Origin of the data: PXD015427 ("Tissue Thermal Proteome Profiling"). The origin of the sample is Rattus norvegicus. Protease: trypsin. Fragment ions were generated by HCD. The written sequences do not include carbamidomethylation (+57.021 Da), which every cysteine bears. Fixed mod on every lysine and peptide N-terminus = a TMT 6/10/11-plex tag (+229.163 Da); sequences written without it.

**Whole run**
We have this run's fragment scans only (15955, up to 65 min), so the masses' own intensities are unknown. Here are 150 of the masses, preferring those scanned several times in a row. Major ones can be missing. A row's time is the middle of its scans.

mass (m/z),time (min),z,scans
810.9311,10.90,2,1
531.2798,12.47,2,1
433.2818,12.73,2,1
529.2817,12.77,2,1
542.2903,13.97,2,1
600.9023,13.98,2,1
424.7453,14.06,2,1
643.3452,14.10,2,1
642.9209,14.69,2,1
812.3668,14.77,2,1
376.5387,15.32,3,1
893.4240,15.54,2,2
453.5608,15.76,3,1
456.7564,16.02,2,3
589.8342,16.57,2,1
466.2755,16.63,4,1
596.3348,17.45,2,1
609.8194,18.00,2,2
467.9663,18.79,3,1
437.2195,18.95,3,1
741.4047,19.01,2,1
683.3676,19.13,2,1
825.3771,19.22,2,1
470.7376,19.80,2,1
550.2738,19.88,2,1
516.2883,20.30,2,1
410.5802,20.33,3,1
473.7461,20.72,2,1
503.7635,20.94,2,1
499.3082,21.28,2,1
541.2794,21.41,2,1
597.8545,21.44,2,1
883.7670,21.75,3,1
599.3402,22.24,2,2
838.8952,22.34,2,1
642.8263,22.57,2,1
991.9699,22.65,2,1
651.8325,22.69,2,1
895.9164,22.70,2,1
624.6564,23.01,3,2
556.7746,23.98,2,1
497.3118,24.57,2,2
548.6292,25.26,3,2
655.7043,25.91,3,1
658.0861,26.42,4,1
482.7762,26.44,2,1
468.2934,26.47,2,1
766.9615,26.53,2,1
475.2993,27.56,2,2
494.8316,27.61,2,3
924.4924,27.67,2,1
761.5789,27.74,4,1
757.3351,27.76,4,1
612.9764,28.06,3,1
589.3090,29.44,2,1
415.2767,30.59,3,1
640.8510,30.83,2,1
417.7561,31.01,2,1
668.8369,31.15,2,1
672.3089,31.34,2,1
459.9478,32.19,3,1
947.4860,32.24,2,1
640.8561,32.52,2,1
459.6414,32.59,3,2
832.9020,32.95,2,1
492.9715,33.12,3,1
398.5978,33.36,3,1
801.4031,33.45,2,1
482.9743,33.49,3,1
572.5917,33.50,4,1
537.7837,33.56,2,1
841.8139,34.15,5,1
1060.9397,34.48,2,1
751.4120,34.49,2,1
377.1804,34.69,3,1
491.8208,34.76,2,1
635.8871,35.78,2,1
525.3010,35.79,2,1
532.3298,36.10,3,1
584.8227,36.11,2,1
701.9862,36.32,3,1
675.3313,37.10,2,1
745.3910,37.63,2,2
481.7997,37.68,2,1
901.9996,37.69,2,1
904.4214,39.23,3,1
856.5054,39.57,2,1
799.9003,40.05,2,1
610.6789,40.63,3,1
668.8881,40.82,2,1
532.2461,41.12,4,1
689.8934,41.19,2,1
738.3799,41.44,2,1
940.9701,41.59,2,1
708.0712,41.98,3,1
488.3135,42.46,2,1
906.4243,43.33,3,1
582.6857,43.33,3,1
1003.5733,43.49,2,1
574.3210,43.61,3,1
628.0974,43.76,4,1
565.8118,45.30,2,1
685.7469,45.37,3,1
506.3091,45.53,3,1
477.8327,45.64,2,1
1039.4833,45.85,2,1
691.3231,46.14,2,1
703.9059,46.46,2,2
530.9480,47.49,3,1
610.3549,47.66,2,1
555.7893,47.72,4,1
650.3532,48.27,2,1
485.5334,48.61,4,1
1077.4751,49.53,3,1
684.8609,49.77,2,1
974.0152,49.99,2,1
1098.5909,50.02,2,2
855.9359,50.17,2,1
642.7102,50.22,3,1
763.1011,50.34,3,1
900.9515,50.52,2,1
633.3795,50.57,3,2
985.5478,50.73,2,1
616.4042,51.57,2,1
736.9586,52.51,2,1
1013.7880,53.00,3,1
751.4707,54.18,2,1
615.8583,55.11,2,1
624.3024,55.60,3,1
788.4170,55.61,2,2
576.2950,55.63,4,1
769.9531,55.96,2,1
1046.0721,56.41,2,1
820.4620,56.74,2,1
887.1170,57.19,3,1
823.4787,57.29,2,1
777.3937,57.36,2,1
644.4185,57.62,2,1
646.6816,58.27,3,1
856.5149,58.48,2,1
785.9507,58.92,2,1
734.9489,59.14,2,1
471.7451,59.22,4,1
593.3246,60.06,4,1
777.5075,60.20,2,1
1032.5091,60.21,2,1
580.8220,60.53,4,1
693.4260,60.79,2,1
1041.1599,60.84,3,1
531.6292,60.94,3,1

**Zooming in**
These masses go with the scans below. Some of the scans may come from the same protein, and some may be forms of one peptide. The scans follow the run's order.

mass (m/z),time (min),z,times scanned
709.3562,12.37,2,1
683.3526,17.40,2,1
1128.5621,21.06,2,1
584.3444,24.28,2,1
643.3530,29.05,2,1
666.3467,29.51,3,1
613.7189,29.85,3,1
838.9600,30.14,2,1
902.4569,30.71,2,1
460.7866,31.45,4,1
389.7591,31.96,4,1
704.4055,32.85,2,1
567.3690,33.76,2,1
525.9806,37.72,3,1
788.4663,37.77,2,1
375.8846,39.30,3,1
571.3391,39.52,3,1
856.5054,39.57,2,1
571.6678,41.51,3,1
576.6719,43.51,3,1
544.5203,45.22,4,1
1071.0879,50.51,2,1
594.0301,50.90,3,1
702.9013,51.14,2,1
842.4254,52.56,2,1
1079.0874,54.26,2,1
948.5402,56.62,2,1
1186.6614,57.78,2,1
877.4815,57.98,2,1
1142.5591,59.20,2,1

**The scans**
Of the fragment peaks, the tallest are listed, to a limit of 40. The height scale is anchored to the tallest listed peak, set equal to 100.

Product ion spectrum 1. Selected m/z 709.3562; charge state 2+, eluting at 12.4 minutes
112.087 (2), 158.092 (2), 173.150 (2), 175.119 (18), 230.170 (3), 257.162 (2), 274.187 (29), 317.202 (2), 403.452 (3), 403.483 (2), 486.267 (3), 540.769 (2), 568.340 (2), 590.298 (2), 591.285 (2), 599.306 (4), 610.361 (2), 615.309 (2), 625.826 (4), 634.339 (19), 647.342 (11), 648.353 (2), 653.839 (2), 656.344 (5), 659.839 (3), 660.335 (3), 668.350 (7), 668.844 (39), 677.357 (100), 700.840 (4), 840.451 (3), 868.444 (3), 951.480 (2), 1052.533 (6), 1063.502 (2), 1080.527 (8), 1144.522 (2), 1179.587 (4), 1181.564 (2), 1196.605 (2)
First choice: SHREEM(+15.99)EVR
Probability: 99%
Alternatives: nothing close
Assigned peaks: 175.12 [y(1)+ +R], 274.19 [y(2)+ +V], 317.20 [b(1)+ +S], 610.36 [b(3)+ +HR], 868.44 [b(5)+ +EE], 1144.52 [b(7)+ +M(+15.99)E], 158.09 [y(1)-NH3+], 257.16 [y(2)-NH3+], 486.27 [y(4)-CH4SO+], 615.31 [y(5)-CH4SO+], 951.48 [b(6)-CH4SO+], 1080.53 [b(7)-CH4SO+], 1179.59 [b(8)-CH4SO+], 840.45 [a(5)+], 677.36 [parent-CH4SO++], 700.84 [parent-NH3++], 112.09 [immonium R-NH3], 230.17 [cleaved tag]

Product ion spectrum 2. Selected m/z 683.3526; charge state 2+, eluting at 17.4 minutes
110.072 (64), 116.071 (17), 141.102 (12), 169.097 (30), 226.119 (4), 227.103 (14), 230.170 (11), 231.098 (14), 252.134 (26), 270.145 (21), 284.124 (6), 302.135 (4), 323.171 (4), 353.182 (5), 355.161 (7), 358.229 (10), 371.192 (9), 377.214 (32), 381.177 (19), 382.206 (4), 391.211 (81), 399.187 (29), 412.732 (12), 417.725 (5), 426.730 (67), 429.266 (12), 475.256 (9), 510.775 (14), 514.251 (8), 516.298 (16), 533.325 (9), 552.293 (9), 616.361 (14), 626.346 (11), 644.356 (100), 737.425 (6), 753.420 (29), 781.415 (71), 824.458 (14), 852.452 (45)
First choice: QASQHAPATEP
Probability: 99%
Alternatives: nothing close
Assigned peaks: 116.07 [y(1)+ +P], 514.25 [y(5)+], 358.23 [b(1)+ +Q], 429.27 [b(2)+ +A], 516.30 [b(3)+ +S], 644.36 [b(4)+ +Q], 781.42 [b(5)+ +H], 391.21 [b(5)++], 852.45 [b(6)+ +A], 426.73 [b(6)++], 475.26 [b(7)++ +P], 510.78 [b(8)++ +A], 227.10 [y(2)-H2O+], 399.19 [y(4)-H2O+], 626.35 [b(4)-H2O+], 382.21 [b(5)-H2O++], 417.73 [b(6)-H2O++], 552.29 [b(9)-H2O++], 616.36 [a(4)+], 753.42 [a(5)+], 824.46 [a(6)+], 141.10 [internal AP-CO], 169.10 [internal AP], 231.10 [internal TE], 252.13 [internal PAT-H2O], 270.15 [internal PAT], 284.12 [internal ATE-H2O], 302.14 [internal ATE], 110.07 [immonium H], 230.17 [cleaved tag]

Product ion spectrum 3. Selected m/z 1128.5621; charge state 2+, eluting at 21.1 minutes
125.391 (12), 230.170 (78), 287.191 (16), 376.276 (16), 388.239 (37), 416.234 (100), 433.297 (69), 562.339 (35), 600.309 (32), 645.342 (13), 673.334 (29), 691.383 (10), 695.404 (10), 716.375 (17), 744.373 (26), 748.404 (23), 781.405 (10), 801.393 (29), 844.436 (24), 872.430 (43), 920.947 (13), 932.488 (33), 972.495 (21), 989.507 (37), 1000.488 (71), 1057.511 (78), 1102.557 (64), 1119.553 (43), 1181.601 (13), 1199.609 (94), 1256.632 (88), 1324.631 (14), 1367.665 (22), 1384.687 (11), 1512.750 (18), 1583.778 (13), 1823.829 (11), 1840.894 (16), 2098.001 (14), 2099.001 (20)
First choice: GEP(+15.99)GSAGAQGPP(+15.99)GPSGEEGK
Probability: 70%
Alternatives: anything else [30%]
Assigned peaks: 376.28 [y(1)+ +K], 433.30 [y(2)+ +G], 562.34 [y(3)+ +E], 691.38 [y(4)+ +E], 748.40 [y(5)+ +G], 932.49 [y(7)+ +PS], 989.51 [y(8)+ +G], 1102.56 [y(9)+ +P(+15.99)], 1199.61 [y(10)+ +P], 600.31 [y(10)++], 1256.63 [y(11)+ +G], 1384.69 [y(12)+ +Q], 1512.75 [y(14)+ +GA], 1583.78 [y(15)+ +A], 1840.89 [y(18)+ +P(+15.99)GS], 920.95 [y(18)++], 287.19 [b(1)+ +G], 416.23 [b(2)+ +E], 673.33 [b(5)+ +P(+15.99)GS], 744.37 [b(6)+ +A], 801.39 [b(7)+ +G], 872.43 [b(8)+ +A], 1000.49 [b(9)+ +Q], 1057.51 [b(10)+ +G], 1324.63 [b(13)+ +PP(+15.99)G], 1823.83 [b(18)+], 1181.60 [y(10)-H2O+], 1367.67 [y(12)-NH3+], 388.24 [a(2)+], 645.34 [a(5)+], 716.38 [a(6)+], 844.44 [a(8)+], 972.50 [a(9)+], 1119.55 [parent-H2O++], 230.17 [cleaved tag]

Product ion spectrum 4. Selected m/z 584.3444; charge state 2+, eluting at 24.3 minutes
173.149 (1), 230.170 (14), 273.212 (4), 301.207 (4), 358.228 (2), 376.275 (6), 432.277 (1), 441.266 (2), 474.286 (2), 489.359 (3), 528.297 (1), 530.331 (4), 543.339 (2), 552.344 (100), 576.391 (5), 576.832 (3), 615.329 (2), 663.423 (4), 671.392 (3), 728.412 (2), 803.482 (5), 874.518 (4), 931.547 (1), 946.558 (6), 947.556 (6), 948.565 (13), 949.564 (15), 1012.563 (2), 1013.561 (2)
First choice: AGM(+15.99)SSLK
Probability: 90%
Alternatives: nothing close
Assigned peaks: 376.28 [y(1)+ +K], 489.36 [y(2)+ +L], 576.39 [y(3)+ +S], 663.42 [y(4)+ +S], 301.21 [b(1)+ +A], 358.23 [b(2)+ +G], 803.48 [y(6)-CH4SO+], 441.27 [b(3)-CH4SO+], 528.30 [b(4)-CH4SO+], 615.33 [b(5)-CH4SO+], 728.41 [b(6)-CH4SO+], 273.21 [a(1)+], 552.34 [parent-CH4SO++], 230.17 [cleaved tag]

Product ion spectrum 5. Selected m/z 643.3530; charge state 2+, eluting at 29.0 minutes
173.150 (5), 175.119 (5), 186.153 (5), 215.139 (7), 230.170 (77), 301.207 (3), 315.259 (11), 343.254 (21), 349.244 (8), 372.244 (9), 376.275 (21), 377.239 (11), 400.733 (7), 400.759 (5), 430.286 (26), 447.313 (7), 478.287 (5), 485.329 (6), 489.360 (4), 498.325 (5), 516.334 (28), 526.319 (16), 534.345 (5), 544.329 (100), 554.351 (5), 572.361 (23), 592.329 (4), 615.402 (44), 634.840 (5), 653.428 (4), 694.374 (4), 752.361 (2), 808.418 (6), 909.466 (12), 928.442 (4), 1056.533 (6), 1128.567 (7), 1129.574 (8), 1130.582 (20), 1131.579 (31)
First choice: FTNCSAK
Probability: 99%
Alternatives: nothing close
Assigned peaks: 376.28 [y(1)+ +K], 447.31 [y(2)+ +A], 534.35 [y(3)+ +S], 694.37 [y(4)+ +C], 808.42 [y(5)+ +N], 909.47 [y(6)+ +T], 377.24 [b(1)+ +F], 478.29 [b(2)+ +T], 592.33 [b(3)+ +N], 752.36 [b(4)+ +C], 430.29 [y(2)-NH3+], 516.33 [y(3)-H2O+], 349.24 [a(1)+], 634.84 [parent-NH3++], 230.17 [cleaved tag]

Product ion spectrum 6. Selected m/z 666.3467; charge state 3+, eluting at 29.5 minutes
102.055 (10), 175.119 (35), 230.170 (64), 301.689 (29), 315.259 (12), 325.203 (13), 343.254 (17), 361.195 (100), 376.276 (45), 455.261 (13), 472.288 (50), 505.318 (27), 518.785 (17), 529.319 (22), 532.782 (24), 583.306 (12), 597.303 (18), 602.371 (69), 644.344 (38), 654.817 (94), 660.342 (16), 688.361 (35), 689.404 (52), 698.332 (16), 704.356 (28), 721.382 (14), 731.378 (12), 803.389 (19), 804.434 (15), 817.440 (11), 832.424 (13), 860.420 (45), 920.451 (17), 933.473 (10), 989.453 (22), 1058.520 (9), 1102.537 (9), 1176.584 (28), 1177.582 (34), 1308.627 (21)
First choice: GRYDITEEDSPEK
Probability: 99%
Alternatives: nothing close
Assigned peaks: 376.28 [y(1)+ +K], 505.32 [y(2)+ +E], 602.37 [y(3)+ +P], 301.69 [y(3)++], 689.40 [y(4)+ +S], 804.43 [y(5)+ +D], 933.47 [y(6)+ +E], 721.38 [b(4)+], 361.20 [b(4)++], 532.78 [b(7)++ +ITE], 597.30 [b(8)++ +E], 1308.63 [b(9)+ +D], 654.82 [b(9)++], 698.33 [b(10)++ +S], 704.36 [b(4)-NH3+], 817.44 [b(5)-NH3+], 1176.58 [b(8)-NH3+], 660.34 [parent-H2O+++], 102.06 [immonium E], 230.17 [cleaved tag], 1177.58 [b(8)-NH3+ iso1]

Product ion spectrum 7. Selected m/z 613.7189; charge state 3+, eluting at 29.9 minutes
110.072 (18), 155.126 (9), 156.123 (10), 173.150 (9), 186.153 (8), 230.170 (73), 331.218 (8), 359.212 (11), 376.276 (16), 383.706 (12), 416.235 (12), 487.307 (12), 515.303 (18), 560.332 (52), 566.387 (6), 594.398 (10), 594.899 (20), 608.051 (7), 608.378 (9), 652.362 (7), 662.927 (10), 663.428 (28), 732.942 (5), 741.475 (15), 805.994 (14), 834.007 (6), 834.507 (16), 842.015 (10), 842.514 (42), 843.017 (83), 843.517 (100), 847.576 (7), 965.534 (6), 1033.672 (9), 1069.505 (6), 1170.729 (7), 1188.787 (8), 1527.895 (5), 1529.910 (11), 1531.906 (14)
First choice: EGVHGGLINKK
Probability: 99%
Alternatives: nothing close
Assigned peaks: 376.28 [y(1)+ +K], 847.58 [y(3)+ +NK], 594.40 [y(7)++], 662.93 [y(8)++ +H], 359.21 [b(1)+ +E], 416.24 [b(2)+ +G], 515.30 [b(3)+ +V], 652.36 [b(4)+ +H], 383.71 [b(6)++ +GG], 331.22 [a(1)+], 487.31 [a(3)+], 110.07 [immonium H], 230.17 [cleaved tag]

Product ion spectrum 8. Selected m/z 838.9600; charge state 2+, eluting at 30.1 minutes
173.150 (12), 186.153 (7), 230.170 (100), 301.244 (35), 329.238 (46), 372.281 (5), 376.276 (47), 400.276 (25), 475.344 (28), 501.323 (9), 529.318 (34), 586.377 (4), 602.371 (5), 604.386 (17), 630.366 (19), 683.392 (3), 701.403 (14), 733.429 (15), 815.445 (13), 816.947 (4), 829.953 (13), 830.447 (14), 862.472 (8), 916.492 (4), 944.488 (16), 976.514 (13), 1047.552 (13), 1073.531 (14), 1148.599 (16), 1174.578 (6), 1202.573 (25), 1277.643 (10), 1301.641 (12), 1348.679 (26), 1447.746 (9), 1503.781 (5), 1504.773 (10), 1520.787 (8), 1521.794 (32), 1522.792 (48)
First choice: VAETANEEEVK
Probability: 99%
Alternatives: nothing close
Assigned peaks: 376.28 [y(1)+ +K], 475.34 [y(2)+ +V], 604.39 [y(3)+ +E], 733.43 [y(4)+ +E], 862.47 [y(5)+ +E], 976.51 [y(6)+ +N], 1047.55 [y(7)+ +A], 1148.60 [y(8)+ +T], 1277.64 [y(9)+ +E], 1348.68 [y(10)+ +A], 329.24 [b(1)+ +V], 400.28 [b(2)+ +A], 529.32 [b(3)+ +E], 630.37 [b(4)+ +T], 701.40 [b(5)+ +A], 815.45 [b(6)+ +N], 944.49 [b(7)+ +E], 1073.53 [b(8)+ +E], 1202.57 [b(9)+ +E], 1301.64 [b(10)+ +V], 586.38 [y(3)-H2O+], 683.39 [b(5)-H2O+], 301.24 [a(1)+], 372.28 [a(2)+], 501.32 [a(3)+], 602.37 [a(4)+], 916.49 [a(7)+], 1174.58 [a(9)+], 829.95 [parent-H2O++], 830.45 [parent-NH3++], 230.17 [cleaved tag]

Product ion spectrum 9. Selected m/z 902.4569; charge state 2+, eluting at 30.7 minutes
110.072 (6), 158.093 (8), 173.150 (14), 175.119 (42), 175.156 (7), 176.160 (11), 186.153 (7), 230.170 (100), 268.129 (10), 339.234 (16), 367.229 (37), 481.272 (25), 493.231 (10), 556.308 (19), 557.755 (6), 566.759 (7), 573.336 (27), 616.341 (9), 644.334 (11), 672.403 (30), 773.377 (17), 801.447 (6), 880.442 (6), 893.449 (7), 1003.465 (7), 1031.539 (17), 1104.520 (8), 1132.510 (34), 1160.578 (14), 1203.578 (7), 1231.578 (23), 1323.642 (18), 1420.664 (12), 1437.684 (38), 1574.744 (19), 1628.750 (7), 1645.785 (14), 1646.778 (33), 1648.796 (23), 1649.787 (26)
First choice: HNYEETEVPTSLR
Probability: 99%
Alternatives: nothing close
Assigned peaks: 175.12 [y(1)+ +R], 573.34 [y(5)+], 672.40 [y(6)+ +V], 801.45 [y(7)+ +E], 1031.54 [y(9)+ +ET], 1160.58 [y(10)+ +E], 1323.64 [y(11)+ +Y], 1437.68 [y(12)+ +N], 367.23 [b(1)+ +H], 481.27 [b(2)+ +N], 644.33 [b(3)+ +Y], 773.38 [b(4)+ +E], 1003.47 [b(6)+ +ET], 1132.51 [b(7)+ +E], 566.76 [b(7)++], 1231.58 [b(8)+ +V], 158.09 [y(1)-NH3+], 556.31 [y(5)-NH3+], 1420.66 [y(12)-NH3+], 493.23 [b(6)-H2O++], 557.76 [b(7)-H2O++], 339.23 [a(1)+], 616.34 [a(3)+], 1104.52 [a(7)+], 1203.58 [a(8)+], 893.45 [parent-H2O++], 110.07 [immonium H], 230.17 [cleaved tag]

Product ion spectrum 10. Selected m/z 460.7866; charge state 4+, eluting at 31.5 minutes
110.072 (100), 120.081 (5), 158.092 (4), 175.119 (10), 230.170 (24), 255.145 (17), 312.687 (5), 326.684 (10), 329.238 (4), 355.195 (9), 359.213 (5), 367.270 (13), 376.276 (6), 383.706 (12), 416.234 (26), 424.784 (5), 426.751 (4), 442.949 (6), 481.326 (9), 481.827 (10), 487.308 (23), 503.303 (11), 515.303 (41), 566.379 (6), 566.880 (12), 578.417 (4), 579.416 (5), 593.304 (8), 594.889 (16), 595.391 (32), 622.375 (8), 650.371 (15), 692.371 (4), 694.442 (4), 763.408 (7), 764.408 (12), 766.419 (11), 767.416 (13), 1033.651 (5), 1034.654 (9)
Relative to scan 7, the neutral mass is about 0.98 Da heavier. Shared peaks include scan 7's b(1)+, b(2)+, b(3)+, b(6)++ and y(1)+. Shifted by that mass, divided by the ion's charge: scan 7's y(7)++ to 594.89.
First choice: EGVHGGLIN(+0.98)KK
Probability: 99%
Alternatives: nothing close
Assigned peaks: 376.28 [y(1)+ +K], 367.27 [y(2)++ +K], 424.78 [y(3)++ +N(+0.98)], 481.33 [y(4)++ +I], 566.38 [y(6)++ +GL], 594.89 [y(7)++ +G], 359.21 [b(1)+ +E], 416.23 [b(2)+ +G], 515.30 [b(3)+ +V], 326.68 [b(4)++ +H], 355.20 [b(5)++ +G], 383.71 [b(6)++ +G], 487.31 [a(3)+], 110.07 [immonium H], 230.17 [cleaved tag], 481.83 [y(4)++ iso1]

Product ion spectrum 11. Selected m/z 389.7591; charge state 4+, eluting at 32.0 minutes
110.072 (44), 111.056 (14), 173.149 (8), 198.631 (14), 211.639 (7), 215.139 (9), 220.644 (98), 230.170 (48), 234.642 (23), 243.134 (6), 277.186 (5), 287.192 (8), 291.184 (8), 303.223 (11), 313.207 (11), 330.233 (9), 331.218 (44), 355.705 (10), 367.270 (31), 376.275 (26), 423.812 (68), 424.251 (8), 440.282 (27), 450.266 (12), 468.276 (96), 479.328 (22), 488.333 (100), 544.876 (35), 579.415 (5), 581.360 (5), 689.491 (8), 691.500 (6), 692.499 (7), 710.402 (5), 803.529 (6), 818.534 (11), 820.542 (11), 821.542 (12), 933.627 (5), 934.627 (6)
First choice: THLELKK
Probability: 99%
Alternatives: nothing close
Assigned peaks: 376.28 [y(1)+ +K], 367.27 [y(2)++ +K], 423.81 [y(3)++ +L], 488.33 [y(4)++ +E], 544.88 [y(5)++ +L], 331.22 [b(1)+ +T], 468.28 [b(2)+ +H], 234.64 [b(2)++], 581.36 [b(3)+ +L], 291.18 [b(3)++], 710.40 [b(4)+ +E], 355.71 [b(4)++], 479.33 [y(4)-H2O++], 450.27 [b(2)-H2O+], 303.22 [a(1)+], 440.28 [a(2)+], 215.14 [internal LE-CO], 243.13 [internal LE], 110.07 [immonium H], 230.17 [cleaved tag]

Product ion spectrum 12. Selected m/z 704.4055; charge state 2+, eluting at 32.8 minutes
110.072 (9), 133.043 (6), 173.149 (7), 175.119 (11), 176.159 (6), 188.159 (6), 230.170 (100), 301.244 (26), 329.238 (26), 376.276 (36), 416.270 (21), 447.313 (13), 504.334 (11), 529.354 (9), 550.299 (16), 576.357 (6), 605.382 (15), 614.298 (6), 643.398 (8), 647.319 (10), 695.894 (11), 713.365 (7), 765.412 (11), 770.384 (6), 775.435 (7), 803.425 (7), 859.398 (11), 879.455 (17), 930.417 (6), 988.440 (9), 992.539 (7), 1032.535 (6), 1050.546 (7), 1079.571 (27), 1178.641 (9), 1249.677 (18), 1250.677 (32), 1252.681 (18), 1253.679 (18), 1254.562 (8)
First choice: VSLNCTQK
Probability: 99%
Alternatives: nothing close
Assigned peaks: 376.28 [y(1)+ +K], 504.33 [y(2)+ +Q], 605.38 [y(3)+ +T], 765.41 [y(4)+ +C], 879.46 [y(5)+ +N], 992.54 [y(6)+ +L], 1079.57 [y(7)+ +S], 329.24 [b(1)+ +V], 416.27 [b(2)+ +S], 529.35 [b(3)+ +L], 643.40 [b(4)+ +N], 803.43 [b(5)+ +C], 1032.54 [b(7)+ +TQ], 301.24 [a(1)+], 775.44 [a(5)+], 695.89 [parent-NH3++], 133.04 [immonium C(cam)], 230.17 [cleaved tag]

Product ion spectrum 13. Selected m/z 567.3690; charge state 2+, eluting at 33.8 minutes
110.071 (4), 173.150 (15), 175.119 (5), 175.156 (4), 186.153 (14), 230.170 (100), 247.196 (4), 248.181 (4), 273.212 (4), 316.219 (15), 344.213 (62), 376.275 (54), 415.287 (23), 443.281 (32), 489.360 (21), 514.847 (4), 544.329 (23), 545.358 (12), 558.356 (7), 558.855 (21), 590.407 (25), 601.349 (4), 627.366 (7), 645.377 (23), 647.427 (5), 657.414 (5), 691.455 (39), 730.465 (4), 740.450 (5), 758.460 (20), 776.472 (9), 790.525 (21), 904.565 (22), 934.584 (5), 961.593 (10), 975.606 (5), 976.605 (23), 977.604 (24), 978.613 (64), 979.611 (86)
First choice: GGVTITK
Probability: 95%
Alternatives: nothing close
Assigned peaks: 376.28 [y(1)+ +K], 590.41 [y(3)+ +IT], 691.46 [y(4)+ +T], 790.53 [y(5)+ +V], 344.21 [b(2)+ +GG], 443.28 [b(3)+ +V], 544.33 [b(4)+ +T], 657.41 [b(5)+ +I], 758.46 [b(6)+ +T], 740.45 [b(6)-H2O+], 316.22 [a(2)+], 415.29 [a(3)+], 730.47 [a(6)+], 558.86 [parent-NH3++], 230.17 [cleaved tag]

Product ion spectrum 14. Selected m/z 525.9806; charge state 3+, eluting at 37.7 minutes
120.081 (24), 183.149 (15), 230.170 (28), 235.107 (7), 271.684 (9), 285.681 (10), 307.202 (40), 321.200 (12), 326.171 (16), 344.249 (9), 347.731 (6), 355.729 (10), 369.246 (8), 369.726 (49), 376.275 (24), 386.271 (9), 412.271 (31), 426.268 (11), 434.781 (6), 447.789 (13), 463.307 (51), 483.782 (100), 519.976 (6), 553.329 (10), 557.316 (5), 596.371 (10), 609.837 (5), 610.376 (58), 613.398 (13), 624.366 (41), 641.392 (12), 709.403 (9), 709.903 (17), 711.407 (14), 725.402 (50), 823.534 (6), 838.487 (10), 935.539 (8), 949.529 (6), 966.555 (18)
First choice: RPSAPIDFSK
Probability: 99%
Alternatives: nothing close
Assigned peaks: 376.28 [y(1)+ +K], 463.31 [y(2)+ +S], 610.38 [y(3)+ +F], 725.40 [y(4)+ +D], 838.49 [y(5)+ +I], 935.54 [y(6)+ +P], 386.27 [b(1)+ +R], 285.68 [b(3)++ +PS], 641.39 [b(4)+ +A], 321.20 [b(4)++], 369.73 [b(5)++ +P], 426.27 [b(6)++ +I], 966.56 [b(7)+ +D], 483.78 [b(7)++], 557.32 [b(8)++ +F], 553.33 [b(3)-NH3+], 624.37 [b(4)-NH3+], 949.53 [b(7)-NH3+], 613.40 [a(4)+], 519.98 [parent-H2O+++], 235.11 [internal FS], 326.17 [internal PID], 120.08 [immonium F], 230.17 [cleaved tag]

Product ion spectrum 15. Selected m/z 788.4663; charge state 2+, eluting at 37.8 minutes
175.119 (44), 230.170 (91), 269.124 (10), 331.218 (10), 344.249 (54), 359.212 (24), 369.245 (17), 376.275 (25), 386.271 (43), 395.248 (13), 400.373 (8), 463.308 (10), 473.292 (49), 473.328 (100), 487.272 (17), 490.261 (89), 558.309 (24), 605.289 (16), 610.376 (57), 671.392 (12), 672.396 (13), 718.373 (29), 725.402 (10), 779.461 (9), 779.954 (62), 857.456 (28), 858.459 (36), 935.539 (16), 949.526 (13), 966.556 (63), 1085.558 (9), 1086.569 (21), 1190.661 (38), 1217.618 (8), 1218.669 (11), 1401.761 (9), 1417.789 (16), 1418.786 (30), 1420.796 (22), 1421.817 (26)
The same neutral mass as scan 14, at another charge and at about the same time. Recurring here: scan 14's b(1)+, b(7)+, y(1)+, y(2)+, y(3)+, y(4)+ and y(6)+.
First choice: RPSAPIDFSK
Probability: 99%
Alternatives: nothing close
Assigned peaks: 376.28 [y(1)+ +K], 463.31 [y(2)+ +S], 610.38 [y(3)+ +F], 725.40 [y(4)+ +D], 935.54 [y(6)+ +PI], 1190.66 [y(9)+ +PSA], 386.27 [b(1)+ +R], 966.56 [b(7)+], 949.53 [b(7)-NH3+], 779.46 [parent-H2O++], 779.95 [parent-NH3++], 230.17 [cleaved tag]

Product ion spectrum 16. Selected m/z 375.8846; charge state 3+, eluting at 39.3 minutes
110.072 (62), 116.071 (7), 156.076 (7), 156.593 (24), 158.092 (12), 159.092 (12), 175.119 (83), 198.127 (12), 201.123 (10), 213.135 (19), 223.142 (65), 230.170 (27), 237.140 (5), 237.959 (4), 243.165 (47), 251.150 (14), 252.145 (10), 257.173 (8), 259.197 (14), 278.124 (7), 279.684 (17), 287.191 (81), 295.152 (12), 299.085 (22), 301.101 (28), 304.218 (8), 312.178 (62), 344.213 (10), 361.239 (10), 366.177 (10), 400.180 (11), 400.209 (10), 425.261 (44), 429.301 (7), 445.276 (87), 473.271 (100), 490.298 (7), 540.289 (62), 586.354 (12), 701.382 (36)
First choice: GWIDLHR
Probability: 99%
Alternatives: nothing close
Assigned peaks: 175.12 [y(1)+ +R], 312.18 [y(2)+ +H], 156.59 [y(2)++], 425.26 [y(3)+ +L], 213.14 [y(3)++], 540.29 [y(4)+ +D], 287.19 [b(1)+ +G], 473.27 [b(2)+ +W], 586.35 [b(3)+ +I], 701.38 [b(4)+ +D], 158.09 [y(1)-NH3+], 295.15 [y(2)-NH3+], 259.20 [a(1)+], 445.28 [a(2)+], 251.15 [internal LH], 366.18 [internal DLH], 110.07 [immonium H], 159.09 [immonium W], 230.17 [cleaved tag]

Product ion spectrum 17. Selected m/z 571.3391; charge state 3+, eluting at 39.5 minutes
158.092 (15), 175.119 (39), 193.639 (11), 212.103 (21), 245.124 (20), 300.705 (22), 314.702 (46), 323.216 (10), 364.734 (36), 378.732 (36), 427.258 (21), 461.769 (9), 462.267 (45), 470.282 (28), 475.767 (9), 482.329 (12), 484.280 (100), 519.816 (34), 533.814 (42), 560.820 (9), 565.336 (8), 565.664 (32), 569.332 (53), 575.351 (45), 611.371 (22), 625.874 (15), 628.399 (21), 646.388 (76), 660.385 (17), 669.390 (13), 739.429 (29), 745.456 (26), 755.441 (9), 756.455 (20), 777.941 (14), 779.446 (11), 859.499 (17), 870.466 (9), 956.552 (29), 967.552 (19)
First choice: RLEQPNVAISLSR
Probability: 99%
Alternatives: nothing close
Assigned peaks: 175.12 [y(1)+ +R], 462.27 [y(4)+ +SLS], 575.35 [y(5)+ +I], 646.39 [y(6)+ +A], 745.46 [y(7)+ +V], 859.50 [y(8)+ +N], 956.55 [y(9)+ +P], 193.64 [b(1)++ +R], 628.40 [b(3)+ +LE], 314.70 [b(3)++], 756.46 [b(4)+ +Q], 378.73 [b(4)++], 427.26 [b(5)++ +P], 967.55 [b(6)+ +N], 484.28 [b(6)++], 533.81 [b(7)++ +V], 569.33 [b(8)++ +A], 625.87 [b(9)++ +I], 669.39 [b(10)++ +S], 158.09 [y(1)-NH3+], 245.12 [y(2)-NH3+], 482.33 [b(2)-NH3+], 611.37 [b(3)-NH3+], 739.43 [b(4)-NH3+], 475.77 [b(6)-NH3++], 560.82 [b(8)-NH3++], 660.39 [b(10)-H2O++], 565.34 [parent-H2O+++], 565.66 [parent-NH3+++], 212.10 [internal PN]

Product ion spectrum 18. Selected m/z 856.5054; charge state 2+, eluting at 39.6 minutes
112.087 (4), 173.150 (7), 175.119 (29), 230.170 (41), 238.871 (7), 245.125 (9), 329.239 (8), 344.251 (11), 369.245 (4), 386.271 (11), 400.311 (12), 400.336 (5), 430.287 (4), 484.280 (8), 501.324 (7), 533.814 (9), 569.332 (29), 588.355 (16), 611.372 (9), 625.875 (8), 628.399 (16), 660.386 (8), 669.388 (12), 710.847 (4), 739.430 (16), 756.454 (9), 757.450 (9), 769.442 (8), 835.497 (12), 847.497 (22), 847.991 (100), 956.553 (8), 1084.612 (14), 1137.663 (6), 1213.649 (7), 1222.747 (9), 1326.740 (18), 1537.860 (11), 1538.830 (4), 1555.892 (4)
The same neutral mass as scan 17, in a different charge state and at about the same time. Shared peaks include that scan's b(4)+, b(6)++, b(7)++, b(8)++, b(9)++, b(10)++, y(1)+ and y(9)+.
First choice: RLEQPNVAISLSR
Probability: 99%
Alternatives: nothing close
Assigned peaks: 175.12 [y(1)+ +R], 956.55 [y(9)+], 1084.61 [y(10)+ +Q], 1213.65 [y(11)+ +E], 1326.74 [y(12)+ +L], 386.27 [b(1)+ +R], 628.40 [b(3)+ +LE], 756.45 [b(4)+ +Q], 484.28 [b(6)++ +PN], 533.81 [b(7)++ +V], 1137.66 [b(8)+ +A], 569.33 [b(8)++], 625.88 [b(9)++ +I], 669.39 [b(10)++ +S], 769.44 [b(12)++ +LS], 245.13 [y(2)-NH3+], 611.37 [b(3)-NH3+], 739.43 [b(4)-NH3+], 835.50 [b(5)-H2O+], 660.39 [b(10)-H2O++], 847.50 [parent-H2O++], 847.99 [parent-NH3++], 112.09 [immonium R-NH3], 230.17 [cleaved tag]

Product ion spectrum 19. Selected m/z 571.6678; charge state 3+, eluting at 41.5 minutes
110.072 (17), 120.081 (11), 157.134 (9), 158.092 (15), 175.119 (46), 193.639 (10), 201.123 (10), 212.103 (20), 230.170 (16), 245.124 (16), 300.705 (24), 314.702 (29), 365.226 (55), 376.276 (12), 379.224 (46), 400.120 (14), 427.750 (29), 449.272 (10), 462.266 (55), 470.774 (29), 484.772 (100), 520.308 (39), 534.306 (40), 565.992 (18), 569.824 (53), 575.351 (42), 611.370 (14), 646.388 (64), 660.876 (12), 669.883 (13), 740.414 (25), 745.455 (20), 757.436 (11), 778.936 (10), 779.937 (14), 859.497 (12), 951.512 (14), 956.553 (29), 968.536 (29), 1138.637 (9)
Relative to scan 18, this peptide measures about 0.99 Da heavier. Recurring here: scan 18's y(1)+ and y(9)+. Moved by the same mass, divided by the ion's charge: scan 18's b(4)+ to 757.44, b(6)++ to 484.77, b(7)++ to 534.31, b(8)+ to 1138.64, b(8)++ to 569.82.
First choice: RLEQ(+0.98)PNVAISLSR
Probability: 99%
Alternatives: nothing close
Assigned peaks: 175.12 [y(1)+ +R], 462.27 [y(4)+ +SLS], 575.35 [y(5)+ +I], 646.39 [y(6)+ +A], 745.46 [y(7)+ +V], 859.50 [y(8)+ +N], 956.55 [y(9)+ +P], 193.64 [b(1)++ +R], 314.70 [b(3)++ +LE], 757.44 [b(4)+ +Q(+0.98)], 379.22 [b(4)++], 427.75 [b(5)++ +P], 968.54 [b(6)+ +N], 484.77 [b(6)++], 534.31 [b(7)++ +V], 1138.64 [b(8)+ +A], 569.82 [b(8)++], 669.88 [b(10)++ +IS], 158.09 [y(1)-NH3+], 245.12 [y(2)-NH3+], 611.37 [b(3)-NH3+], 740.41 [b(4)-NH3+], 951.51 [b(6)-NH3+], 660.88 [b(10)-H2O++], 565.99 [parent-NH3+++], 201.12 [internal IS], 212.10 [internal PN], 230.17 [cleaved tag]

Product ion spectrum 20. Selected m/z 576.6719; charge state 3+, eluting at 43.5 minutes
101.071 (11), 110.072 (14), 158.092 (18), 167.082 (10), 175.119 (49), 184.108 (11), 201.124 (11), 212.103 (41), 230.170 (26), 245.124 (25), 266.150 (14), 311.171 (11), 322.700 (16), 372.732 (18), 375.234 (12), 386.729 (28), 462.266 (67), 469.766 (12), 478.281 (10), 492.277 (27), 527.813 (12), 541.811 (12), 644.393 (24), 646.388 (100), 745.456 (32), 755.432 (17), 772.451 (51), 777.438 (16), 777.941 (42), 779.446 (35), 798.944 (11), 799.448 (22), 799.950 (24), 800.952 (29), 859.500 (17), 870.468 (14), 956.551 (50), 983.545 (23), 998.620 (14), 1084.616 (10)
First choice: unknown

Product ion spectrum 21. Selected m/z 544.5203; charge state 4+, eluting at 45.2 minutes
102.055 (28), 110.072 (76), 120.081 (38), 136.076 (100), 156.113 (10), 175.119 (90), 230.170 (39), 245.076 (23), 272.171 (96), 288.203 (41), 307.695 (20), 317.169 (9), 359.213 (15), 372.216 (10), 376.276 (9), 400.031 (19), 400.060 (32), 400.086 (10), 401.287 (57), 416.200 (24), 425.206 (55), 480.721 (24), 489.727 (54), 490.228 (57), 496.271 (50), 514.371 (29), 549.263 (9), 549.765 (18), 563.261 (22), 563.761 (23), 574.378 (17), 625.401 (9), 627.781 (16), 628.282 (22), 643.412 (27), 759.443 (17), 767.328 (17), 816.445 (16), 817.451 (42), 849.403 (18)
First choice: EHHTDEFEYDELILR
Probability: 99%
Alternatives: nothing close
Assigned peaks: 175.12 [y(1)+ +R], 288.20 [y(2)+ +L], 401.29 [y(3)+ +I], 514.37 [y(4)+ +L], 643.41 [y(5)+ +E], 359.21 [b(1)+ +E], 496.27 [b(2)+ +H], 317.17 [b(3)++ +H], 849.40 [b(5)+ +TD], 425.21 [b(5)++], 489.73 [b(6)++ +E], 563.26 [b(7)++ +F], 627.78 [b(8)++ +E], 625.40 [y(5)-H2O+], 416.20 [b(5)-H2O++], 480.72 [b(6)-H2O++], 245.08 [internal DE], 102.06 [immonium E], 110.07 [immonium H], 120.08 [immonium F], 136.08 [immonium Y], 230.17 [cleaved tag], 490.23 [b(6)++ iso1], 563.76 [b(7)++ iso1], 628.28 [b(8)++ iso1]

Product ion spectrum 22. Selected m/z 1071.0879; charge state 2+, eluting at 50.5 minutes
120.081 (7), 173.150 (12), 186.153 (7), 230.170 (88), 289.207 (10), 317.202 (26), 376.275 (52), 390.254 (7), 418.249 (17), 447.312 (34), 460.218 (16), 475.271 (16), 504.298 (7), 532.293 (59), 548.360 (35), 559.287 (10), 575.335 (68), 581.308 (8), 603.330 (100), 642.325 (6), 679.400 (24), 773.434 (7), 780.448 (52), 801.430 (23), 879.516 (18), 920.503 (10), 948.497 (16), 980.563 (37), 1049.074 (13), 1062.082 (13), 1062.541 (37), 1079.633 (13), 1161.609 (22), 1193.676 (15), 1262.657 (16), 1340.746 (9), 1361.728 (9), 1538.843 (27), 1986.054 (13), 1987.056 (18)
First choice: STGGAPTFNVTVTMTAK
Probability: 99%
Alternatives: nothing close
Assigned peaks: 376.28 [y(1)+ +K], 447.31 [y(2)+ +A], 548.36 [y(3)+ +T], 679.40 [y(4)+ +M], 780.45 [y(5)+ +T], 879.52 [y(6)+ +V], 980.56 [y(7)+ +T], 1079.63 [y(8)+ +V], 1193.68 [y(9)+ +N], 1340.75 [y(10)+ +F], 1538.84 [y(12)+ +PT], 317.20 [b(1)+ +S], 418.25 [b(2)+ +T], 475.27 [b(3)+ +G], 532.29 [b(4)+ +G], 603.33 [b(5)+ +A], 801.43 [b(7)+ +PT], 948.50 [b(8)+ +F], 1062.54 [b(9)+ +N], 1161.61 [b(10)+ +V], 1262.66 [b(11)+ +T], 1361.73 [b(12)+ +V], 289.21 [a(1)+], 390.25 [a(2)+], 504.30 [a(4)+], 575.34 [a(5)+], 773.43 [a(7)+], 920.50 [a(8)+], 1062.08 [parent-H2O++], 460.22 [internal PTFN], 559.29 [internal PTFNV], 120.08 [immonium F], 230.17 [cleaved tag]

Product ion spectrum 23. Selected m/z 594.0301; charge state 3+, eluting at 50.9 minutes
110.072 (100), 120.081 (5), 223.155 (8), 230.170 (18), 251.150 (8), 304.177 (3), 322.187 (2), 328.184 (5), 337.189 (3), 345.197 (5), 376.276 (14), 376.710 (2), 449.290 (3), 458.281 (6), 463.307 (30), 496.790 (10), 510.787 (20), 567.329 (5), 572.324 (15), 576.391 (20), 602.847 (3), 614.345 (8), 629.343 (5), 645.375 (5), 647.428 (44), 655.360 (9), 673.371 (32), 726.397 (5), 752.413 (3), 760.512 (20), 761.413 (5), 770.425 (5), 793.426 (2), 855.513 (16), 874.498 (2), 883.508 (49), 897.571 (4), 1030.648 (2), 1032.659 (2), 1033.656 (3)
First choice: DLNTPLHLAISK
Probability: 99%
Alternatives: nothing close
Assigned peaks: 376.28 [y(1)+ +K], 463.31 [y(2)+ +S], 576.39 [y(3)+ +I], 647.43 [y(4)+ +A], 760.51 [y(5)+ +L], 897.57 [y(6)+ +H], 449.29 [y(6)++], 345.20 [b(1)+ +D], 458.28 [b(2)+ +L], 572.32 [b(3)+ +N], 673.37 [b(4)+ +T], 770.43 [b(5)+ +P], 883.51 [b(6)+ +L], 510.79 [b(7)++ +H], 567.33 [b(8)++ +L], 602.85 [b(9)++ +A], 223.16 [y(2)-H2O++], 655.36 [b(4)-H2O+], 752.41 [b(5)-H2O+], 645.38 [a(4)+], 855.51 [a(6)+], 251.15 [internal LH], 322.19 [internal HLA], 110.07 [immonium H], 230.17 [cleaved tag]

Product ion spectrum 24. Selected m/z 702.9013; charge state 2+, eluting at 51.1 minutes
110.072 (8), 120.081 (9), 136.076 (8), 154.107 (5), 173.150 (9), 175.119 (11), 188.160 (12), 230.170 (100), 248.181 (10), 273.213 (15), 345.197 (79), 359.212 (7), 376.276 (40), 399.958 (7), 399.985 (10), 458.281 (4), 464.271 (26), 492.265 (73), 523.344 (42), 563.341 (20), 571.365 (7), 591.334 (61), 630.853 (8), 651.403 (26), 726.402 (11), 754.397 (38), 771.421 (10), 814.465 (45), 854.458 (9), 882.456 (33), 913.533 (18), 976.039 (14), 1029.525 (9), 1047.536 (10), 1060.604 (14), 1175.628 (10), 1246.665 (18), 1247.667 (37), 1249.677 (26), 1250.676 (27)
First choice: DFVYQFK
Probability: 99%
Alternatives: nothing close
Assigned peaks: 376.28 [y(1)+ +K], 523.34 [y(2)+ +F], 651.40 [y(3)+ +Q], 814.47 [y(4)+ +Y], 913.53 [y(5)+ +V], 1060.60 [y(6)+ +F], 345.20 [b(1)+ +D], 492.27 [b(2)+ +F], 591.33 [b(3)+ +V], 754.40 [b(4)+ +Y], 882.46 [b(5)+ +Q], 1029.53 [b(6)+ +F], 464.27 [a(2)+], 563.34 [a(3)+], 726.40 [a(4)+], 854.46 [a(5)+], 120.08 [immonium F], 136.08 [immonium Y], 230.17 [cleaved tag]

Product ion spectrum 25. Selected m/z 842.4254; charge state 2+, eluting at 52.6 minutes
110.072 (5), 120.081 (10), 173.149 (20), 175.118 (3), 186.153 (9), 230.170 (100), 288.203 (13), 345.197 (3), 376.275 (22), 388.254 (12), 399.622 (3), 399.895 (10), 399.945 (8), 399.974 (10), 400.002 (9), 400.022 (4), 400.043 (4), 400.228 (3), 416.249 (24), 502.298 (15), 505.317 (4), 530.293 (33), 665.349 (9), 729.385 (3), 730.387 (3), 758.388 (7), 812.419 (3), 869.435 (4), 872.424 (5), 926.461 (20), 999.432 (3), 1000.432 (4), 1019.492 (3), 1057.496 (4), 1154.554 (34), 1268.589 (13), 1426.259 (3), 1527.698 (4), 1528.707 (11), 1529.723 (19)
First choice: WNPMGGFCEK
Probability: 99%
Alternatives: nothing close
Assigned peaks: 376.28 [y(1)+ +K], 505.32 [y(2)+ +E], 665.35 [y(3)+ +C], 812.42 [y(4)+ +F], 869.44 [y(5)+ +G], 926.46 [y(6)+ +G], 1057.50 [y(7)+ +M], 1154.55 [y(8)+ +P], 1268.59 [y(9)+ +N], 416.25 [b(1)+ +W], 530.29 [b(2)+ +N], 758.39 [b(4)+ +PM], 872.42 [b(6)+ +GG], 1019.49 [b(7)+ +F], 388.25 [a(1)+], 502.30 [a(2)+], 730.39 [a(4)+], 120.08 [immonium F], 230.17 [cleaved tag]

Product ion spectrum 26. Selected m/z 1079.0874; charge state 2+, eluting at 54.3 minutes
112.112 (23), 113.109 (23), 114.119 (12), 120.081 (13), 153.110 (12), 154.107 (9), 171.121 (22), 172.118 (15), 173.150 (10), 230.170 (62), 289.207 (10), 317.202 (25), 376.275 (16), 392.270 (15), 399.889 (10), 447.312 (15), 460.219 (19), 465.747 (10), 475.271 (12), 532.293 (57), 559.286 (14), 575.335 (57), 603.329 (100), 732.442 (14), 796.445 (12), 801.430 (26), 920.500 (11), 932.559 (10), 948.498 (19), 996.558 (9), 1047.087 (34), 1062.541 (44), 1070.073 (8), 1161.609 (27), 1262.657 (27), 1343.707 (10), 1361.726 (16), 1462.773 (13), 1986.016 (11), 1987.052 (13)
Against scan 22, this peptide measures about 16.00 Da heavier. Shared peaks include that scan's b(7)+, b(8)+, b(9)+, b(10)+, b(11)+, b(12)+, y(1)+ and y(2)+. Moved by the same mass: that scan's y(5)+ to 796.45, y(7)+ to 996.56.
First choice: STGGAPTFNVTVTM(+15.99)TAK
Probability: 99%
Alternatives: nothing close
Assigned peaks: 376.28 [y(1)+ +K], 447.31 [y(2)+ +A], 796.45 [y(5)+ +TM(+15.99)T], 996.56 [y(7)+ +TV], 317.20 [b(1)+ +S], 475.27 [b(3)+ +TG], 532.29 [b(4)+ +G], 603.33 [b(5)+ +A], 801.43 [b(7)+ +PT], 948.50 [b(8)+ +F], 1062.54 [b(9)+ +N], 1161.61 [b(10)+ +V], 1262.66 [b(11)+ +T], 1361.73 [b(12)+ +V], 1462.77 [b(13)+ +T], 732.44 [y(5)-CH4SO+], 932.56 [y(7)-CH4SO+], 1343.71 [b(12)-H2O+], 289.21 [a(1)+], 575.34 [a(5)+], 920.50 [a(8)+], 1047.09 [parent-CH4SO++], 1070.07 [parent-H2O++], 460.22 [internal PTFN], 559.29 [internal PTFNV], 120.08 [immonium F], 230.17 [cleaved tag]

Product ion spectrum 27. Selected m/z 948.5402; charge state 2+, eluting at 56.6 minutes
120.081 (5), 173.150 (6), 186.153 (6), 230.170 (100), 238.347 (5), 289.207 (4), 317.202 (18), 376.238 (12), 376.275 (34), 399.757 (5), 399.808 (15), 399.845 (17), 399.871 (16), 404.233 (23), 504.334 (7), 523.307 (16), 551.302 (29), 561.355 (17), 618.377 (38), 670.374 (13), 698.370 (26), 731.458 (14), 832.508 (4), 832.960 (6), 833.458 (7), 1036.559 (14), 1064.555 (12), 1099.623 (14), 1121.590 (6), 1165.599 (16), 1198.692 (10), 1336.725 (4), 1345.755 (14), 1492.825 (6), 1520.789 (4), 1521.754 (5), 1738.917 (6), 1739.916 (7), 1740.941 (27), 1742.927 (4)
First choice: SSFFVN(-17.03)GLTLGGQK
Probability: 70%
Alternatives: anything else [30%]
Assigned peaks: 376.28 [y(1)+ +K], 504.33 [y(2)+ +Q], 561.36 [y(3)+ +G], 618.38 [y(4)+ +G], 731.46 [y(5)+ +L], 832.51 [y(6)+ +T], 1099.62 [y(9)+ +N(-17.03)GL], 1198.69 [y(10)+ +V], 1345.76 [y(11)+ +F], 1492.83 [y(12)+ +F], 317.20 [b(1)+ +S], 404.23 [b(2)+ +S], 551.30 [b(3)+ +F], 698.37 [b(4)+ +F], 1064.56 [b(8)+], 1165.60 [b(9)+ +T], 1520.79 [b(13)+], 289.21 [a(1)+], 376.24 [a(2)+], 523.31 [a(3)+], 670.37 [a(4)+], 1036.56 [a(8)+], 120.08 [immonium F], 230.17 [cleaved tag]

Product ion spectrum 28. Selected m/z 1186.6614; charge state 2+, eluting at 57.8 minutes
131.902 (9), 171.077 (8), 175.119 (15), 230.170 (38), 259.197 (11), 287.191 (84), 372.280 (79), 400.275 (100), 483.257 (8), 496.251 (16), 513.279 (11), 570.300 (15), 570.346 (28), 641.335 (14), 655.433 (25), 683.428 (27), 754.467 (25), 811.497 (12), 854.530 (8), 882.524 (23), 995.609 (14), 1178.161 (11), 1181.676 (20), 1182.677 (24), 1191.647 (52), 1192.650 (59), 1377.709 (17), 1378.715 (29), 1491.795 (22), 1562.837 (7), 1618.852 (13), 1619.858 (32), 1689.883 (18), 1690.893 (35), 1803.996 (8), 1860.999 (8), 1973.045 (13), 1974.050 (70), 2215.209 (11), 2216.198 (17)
First choice: GLP(+15.99)GIAGALGEP(+15.99)GPLGIAGPP(+15.99)GAR
Probability: 65%
Alternatives: anything else [35%]
Assigned peaks: 175.12 [y(1)+ +R], 513.28 [y(5)+], 570.30 [y(6)+ +G], 641.34 [y(7)+ +A], 1191.65 [y(13)+], 1377.71 [y(15)+ +GE], 1618.85 [y(18)+ +GAL], 1689.88 [y(19)+ +A], 1973.05 [y(22)+ +P(+15.99)GI], 287.19 [b(1)+ +G], 400.28 [b(2)+ +L], 570.35 [b(4)+ +P(+15.99)G], 683.43 [b(5)+ +I], 754.47 [b(6)+ +A], 882.52 [b(8)+ +GA], 995.61 [b(9)+ +L], 1181.68 [b(11)+ +GE], 496.25 [y(5)-NH3+], 259.20 [a(1)+], 372.28 [a(2)+], 655.43 [a(5)+], 854.53 [a(8)+], 171.08 [internal P(+15.99)G], 483.26 [internal P(+15.99)GIAGA], 230.17 [cleaved tag], 1182.68 [b(11)+ iso1], 1192.65 [y(13)+ iso1], 1690.89 [y(19)+ iso1]

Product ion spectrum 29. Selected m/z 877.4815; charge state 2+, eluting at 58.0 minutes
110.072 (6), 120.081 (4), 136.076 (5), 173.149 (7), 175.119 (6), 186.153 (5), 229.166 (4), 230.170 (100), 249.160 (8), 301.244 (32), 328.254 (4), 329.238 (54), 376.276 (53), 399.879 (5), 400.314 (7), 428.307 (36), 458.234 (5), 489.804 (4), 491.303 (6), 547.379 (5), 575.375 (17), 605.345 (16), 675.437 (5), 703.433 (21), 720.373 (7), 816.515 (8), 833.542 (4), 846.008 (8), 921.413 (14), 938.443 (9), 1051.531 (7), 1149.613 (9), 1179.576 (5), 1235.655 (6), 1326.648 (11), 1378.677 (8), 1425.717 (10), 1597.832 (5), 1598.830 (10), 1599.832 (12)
First choice: VVFQIW(+31.99)DNDK
Probability: 90%
Alternatives: nothing close
Assigned peaks: 376.28 [y(1)+ +K], 491.30 [y(2)+ +D], 605.35 [y(3)+ +N], 720.37 [y(4)+ +D], 938.44 [y(5)+ +W(+31.99)], 1051.53 [y(6)+ +I], 1179.58 [y(7)+ +Q], 1326.65 [y(8)+ +F], 1425.72 [y(9)+ +V], 329.24 [b(1)+ +V], 428.31 [b(2)+ +V], 575.38 [b(3)+ +F], 703.43 [b(4)+ +Q], 816.52 [b(5)+ +I], 1149.61 [b(7)+ +W(+31.99)D], 1378.68 [b(9)+ +ND], 921.41 [y(5)-NH3+], 301.24 [a(1)+], 400.31 [a(2)+], 547.38 [a(3)+], 675.44 [a(4)+], 120.08 [immonium F], 230.17 [cleaved tag]

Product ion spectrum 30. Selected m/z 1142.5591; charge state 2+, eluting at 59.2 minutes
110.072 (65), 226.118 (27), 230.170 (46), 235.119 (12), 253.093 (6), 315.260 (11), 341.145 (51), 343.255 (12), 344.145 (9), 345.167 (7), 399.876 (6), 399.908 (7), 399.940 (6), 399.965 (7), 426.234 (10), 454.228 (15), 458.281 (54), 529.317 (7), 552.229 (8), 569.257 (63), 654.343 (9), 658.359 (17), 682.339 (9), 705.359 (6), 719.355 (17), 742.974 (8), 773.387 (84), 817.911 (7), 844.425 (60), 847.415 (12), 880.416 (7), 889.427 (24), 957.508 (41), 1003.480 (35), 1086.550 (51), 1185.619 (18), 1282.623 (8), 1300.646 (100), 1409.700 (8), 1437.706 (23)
First choice: LDAEDAIEVDHPQDLDIF
Probability: 99%
Alternatives: nothing close
Assigned peaks: 847.42 [y(7)+], 343.26 [b(1)+ +L], 458.28 [b(2)+ +D], 529.32 [b(3)+ +A], 658.36 [b(4)+ +E], 773.39 [b(5)+ +D], 844.43 [b(6)+ +A], 957.51 [b(7)+ +I], 1086.55 [b(8)+ +E], 1185.62 [b(9)+ +V], 1300.65 [b(10)+ +D], 1437.71 [b(11)+ +H], 719.36 [b(11)++], 889.43 [b(14)++ +PQD], 1003.48 [b(16)++ +LD], 880.42 [b(14)-H2O++], 315.26 [a(1)+], 226.12 [internal PQ], 235.12 [internal HP], 253.09 [internal DH], 341.15 [internal PQD], 344.15 [internal EVD], 454.23 [internal PQDL], 569.26 [internal PQDLD], 682.34 [internal PQDLDI], 110.07 [immonium H], 230.17 [cleaved tag]

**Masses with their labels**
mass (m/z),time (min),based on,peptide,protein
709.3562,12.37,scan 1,SHREEM(+15.99)EVR,Cbfb
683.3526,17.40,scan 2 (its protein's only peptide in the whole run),QASQHAPATEP,Unc13d (rests on one peptide)
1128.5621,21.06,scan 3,GEP(+15.99)GSAGAQGPP(+15.99)GPSGEEGK (uncertain),"Col1a2, if the peptide is right"
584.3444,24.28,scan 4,AGM(+15.99)SSLK,Cct6a
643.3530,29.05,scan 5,FTNCSAK,Card6
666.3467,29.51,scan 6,GRYDITEEDSPEK,Phax
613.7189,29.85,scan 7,EGVHGGLINKK,Pfn1
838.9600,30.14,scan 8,VAETANEEEVK,Abce1
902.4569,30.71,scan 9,HNYEETEVPTSLR,RT1-Bb
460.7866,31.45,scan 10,EGVHGGLIN(+0.98)KK,Pfn1
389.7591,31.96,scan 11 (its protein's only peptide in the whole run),THLELKK,Aif1 (rests on one peptide)
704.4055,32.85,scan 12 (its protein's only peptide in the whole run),VSLNCTQK,Nif3l1 (rests on one peptide)
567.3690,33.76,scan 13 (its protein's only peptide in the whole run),GGVTITK,Mrtfa (rests on one peptide)
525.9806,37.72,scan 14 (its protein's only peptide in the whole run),RPSAPIDFSK,Mesd (rests on one peptide)
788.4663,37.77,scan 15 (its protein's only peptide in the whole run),RPSAPIDFSK,Mesd (rests on one peptide)
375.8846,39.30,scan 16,GWIDLHR,Cbfb
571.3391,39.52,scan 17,RLEQPNVAISLSR,RT1-Bb
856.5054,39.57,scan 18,RLEQPNVAISLSR,RT1-Bb
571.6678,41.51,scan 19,RLEQ(+0.98)PNVAISLSR,RT1-Bb
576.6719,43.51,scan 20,unlabelled,-
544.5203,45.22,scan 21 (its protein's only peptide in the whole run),EHHTDEFEYDELILR,Tgm1 (rests on one peptide)
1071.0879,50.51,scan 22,STGGAPTFNVTVTMTAK,Pfn1
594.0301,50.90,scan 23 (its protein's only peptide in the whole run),DLNTPLHLAISK,Uncharacterized protein RGD1561893_predicted (A6IP01) (rests on one peptide)
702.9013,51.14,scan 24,DFVYQFK,RT1-Bb (or a close relative)
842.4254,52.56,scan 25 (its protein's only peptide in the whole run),WNPMGGFCEK,Tecpr1 (rests on one peptide)
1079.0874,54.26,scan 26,STGGAPTFNVTVTM(+15.99)TAK,Pfn1
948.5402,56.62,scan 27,SSFFVN(-17.03)GLTLGGQK (uncertain),"Pfn1, if the peptide is right"
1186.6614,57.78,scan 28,GLP(+15.99)GIAGALGEP(+15.99)GPLGIAGPP(+15.99)GAR (uncertain),"a variant or close relative of Col1a2, if the peptide is right"
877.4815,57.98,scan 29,VVFQIW(+31.99)DNDK,Dysf
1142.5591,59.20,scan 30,LDAEDAIEVDHPQDLDIF,Phax

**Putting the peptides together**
- Scans 1 and 16: 2 peptides of Core-binding factor subunit beta (Cbfb, Q66HA7). These scans cover residues 112-118 and 159-167 of its 182 residues.
- Scans 6 and 30: 2 peptides of Phosphorylated adapter RNA export protein (Phax, Q63068). These scans cover residues 208-220 and 368-385 of its 385 residues.
- Scans 7, 10, 22 and 26: 2 peptides of Profilin-1 (Pfn1, P62963). These scans cover residues 92-108 and 117-127 of its 140 residues. Scan 27 may belong here too.
- Scans 9, 17, 18, 19 and 24: 3 peptides of MHC class II antigen (RT1-Bb, Q5UT96). These scans cover residues 33-39 and 108-133 of its 265 residues. 1 of the peptides could also come from a close relative.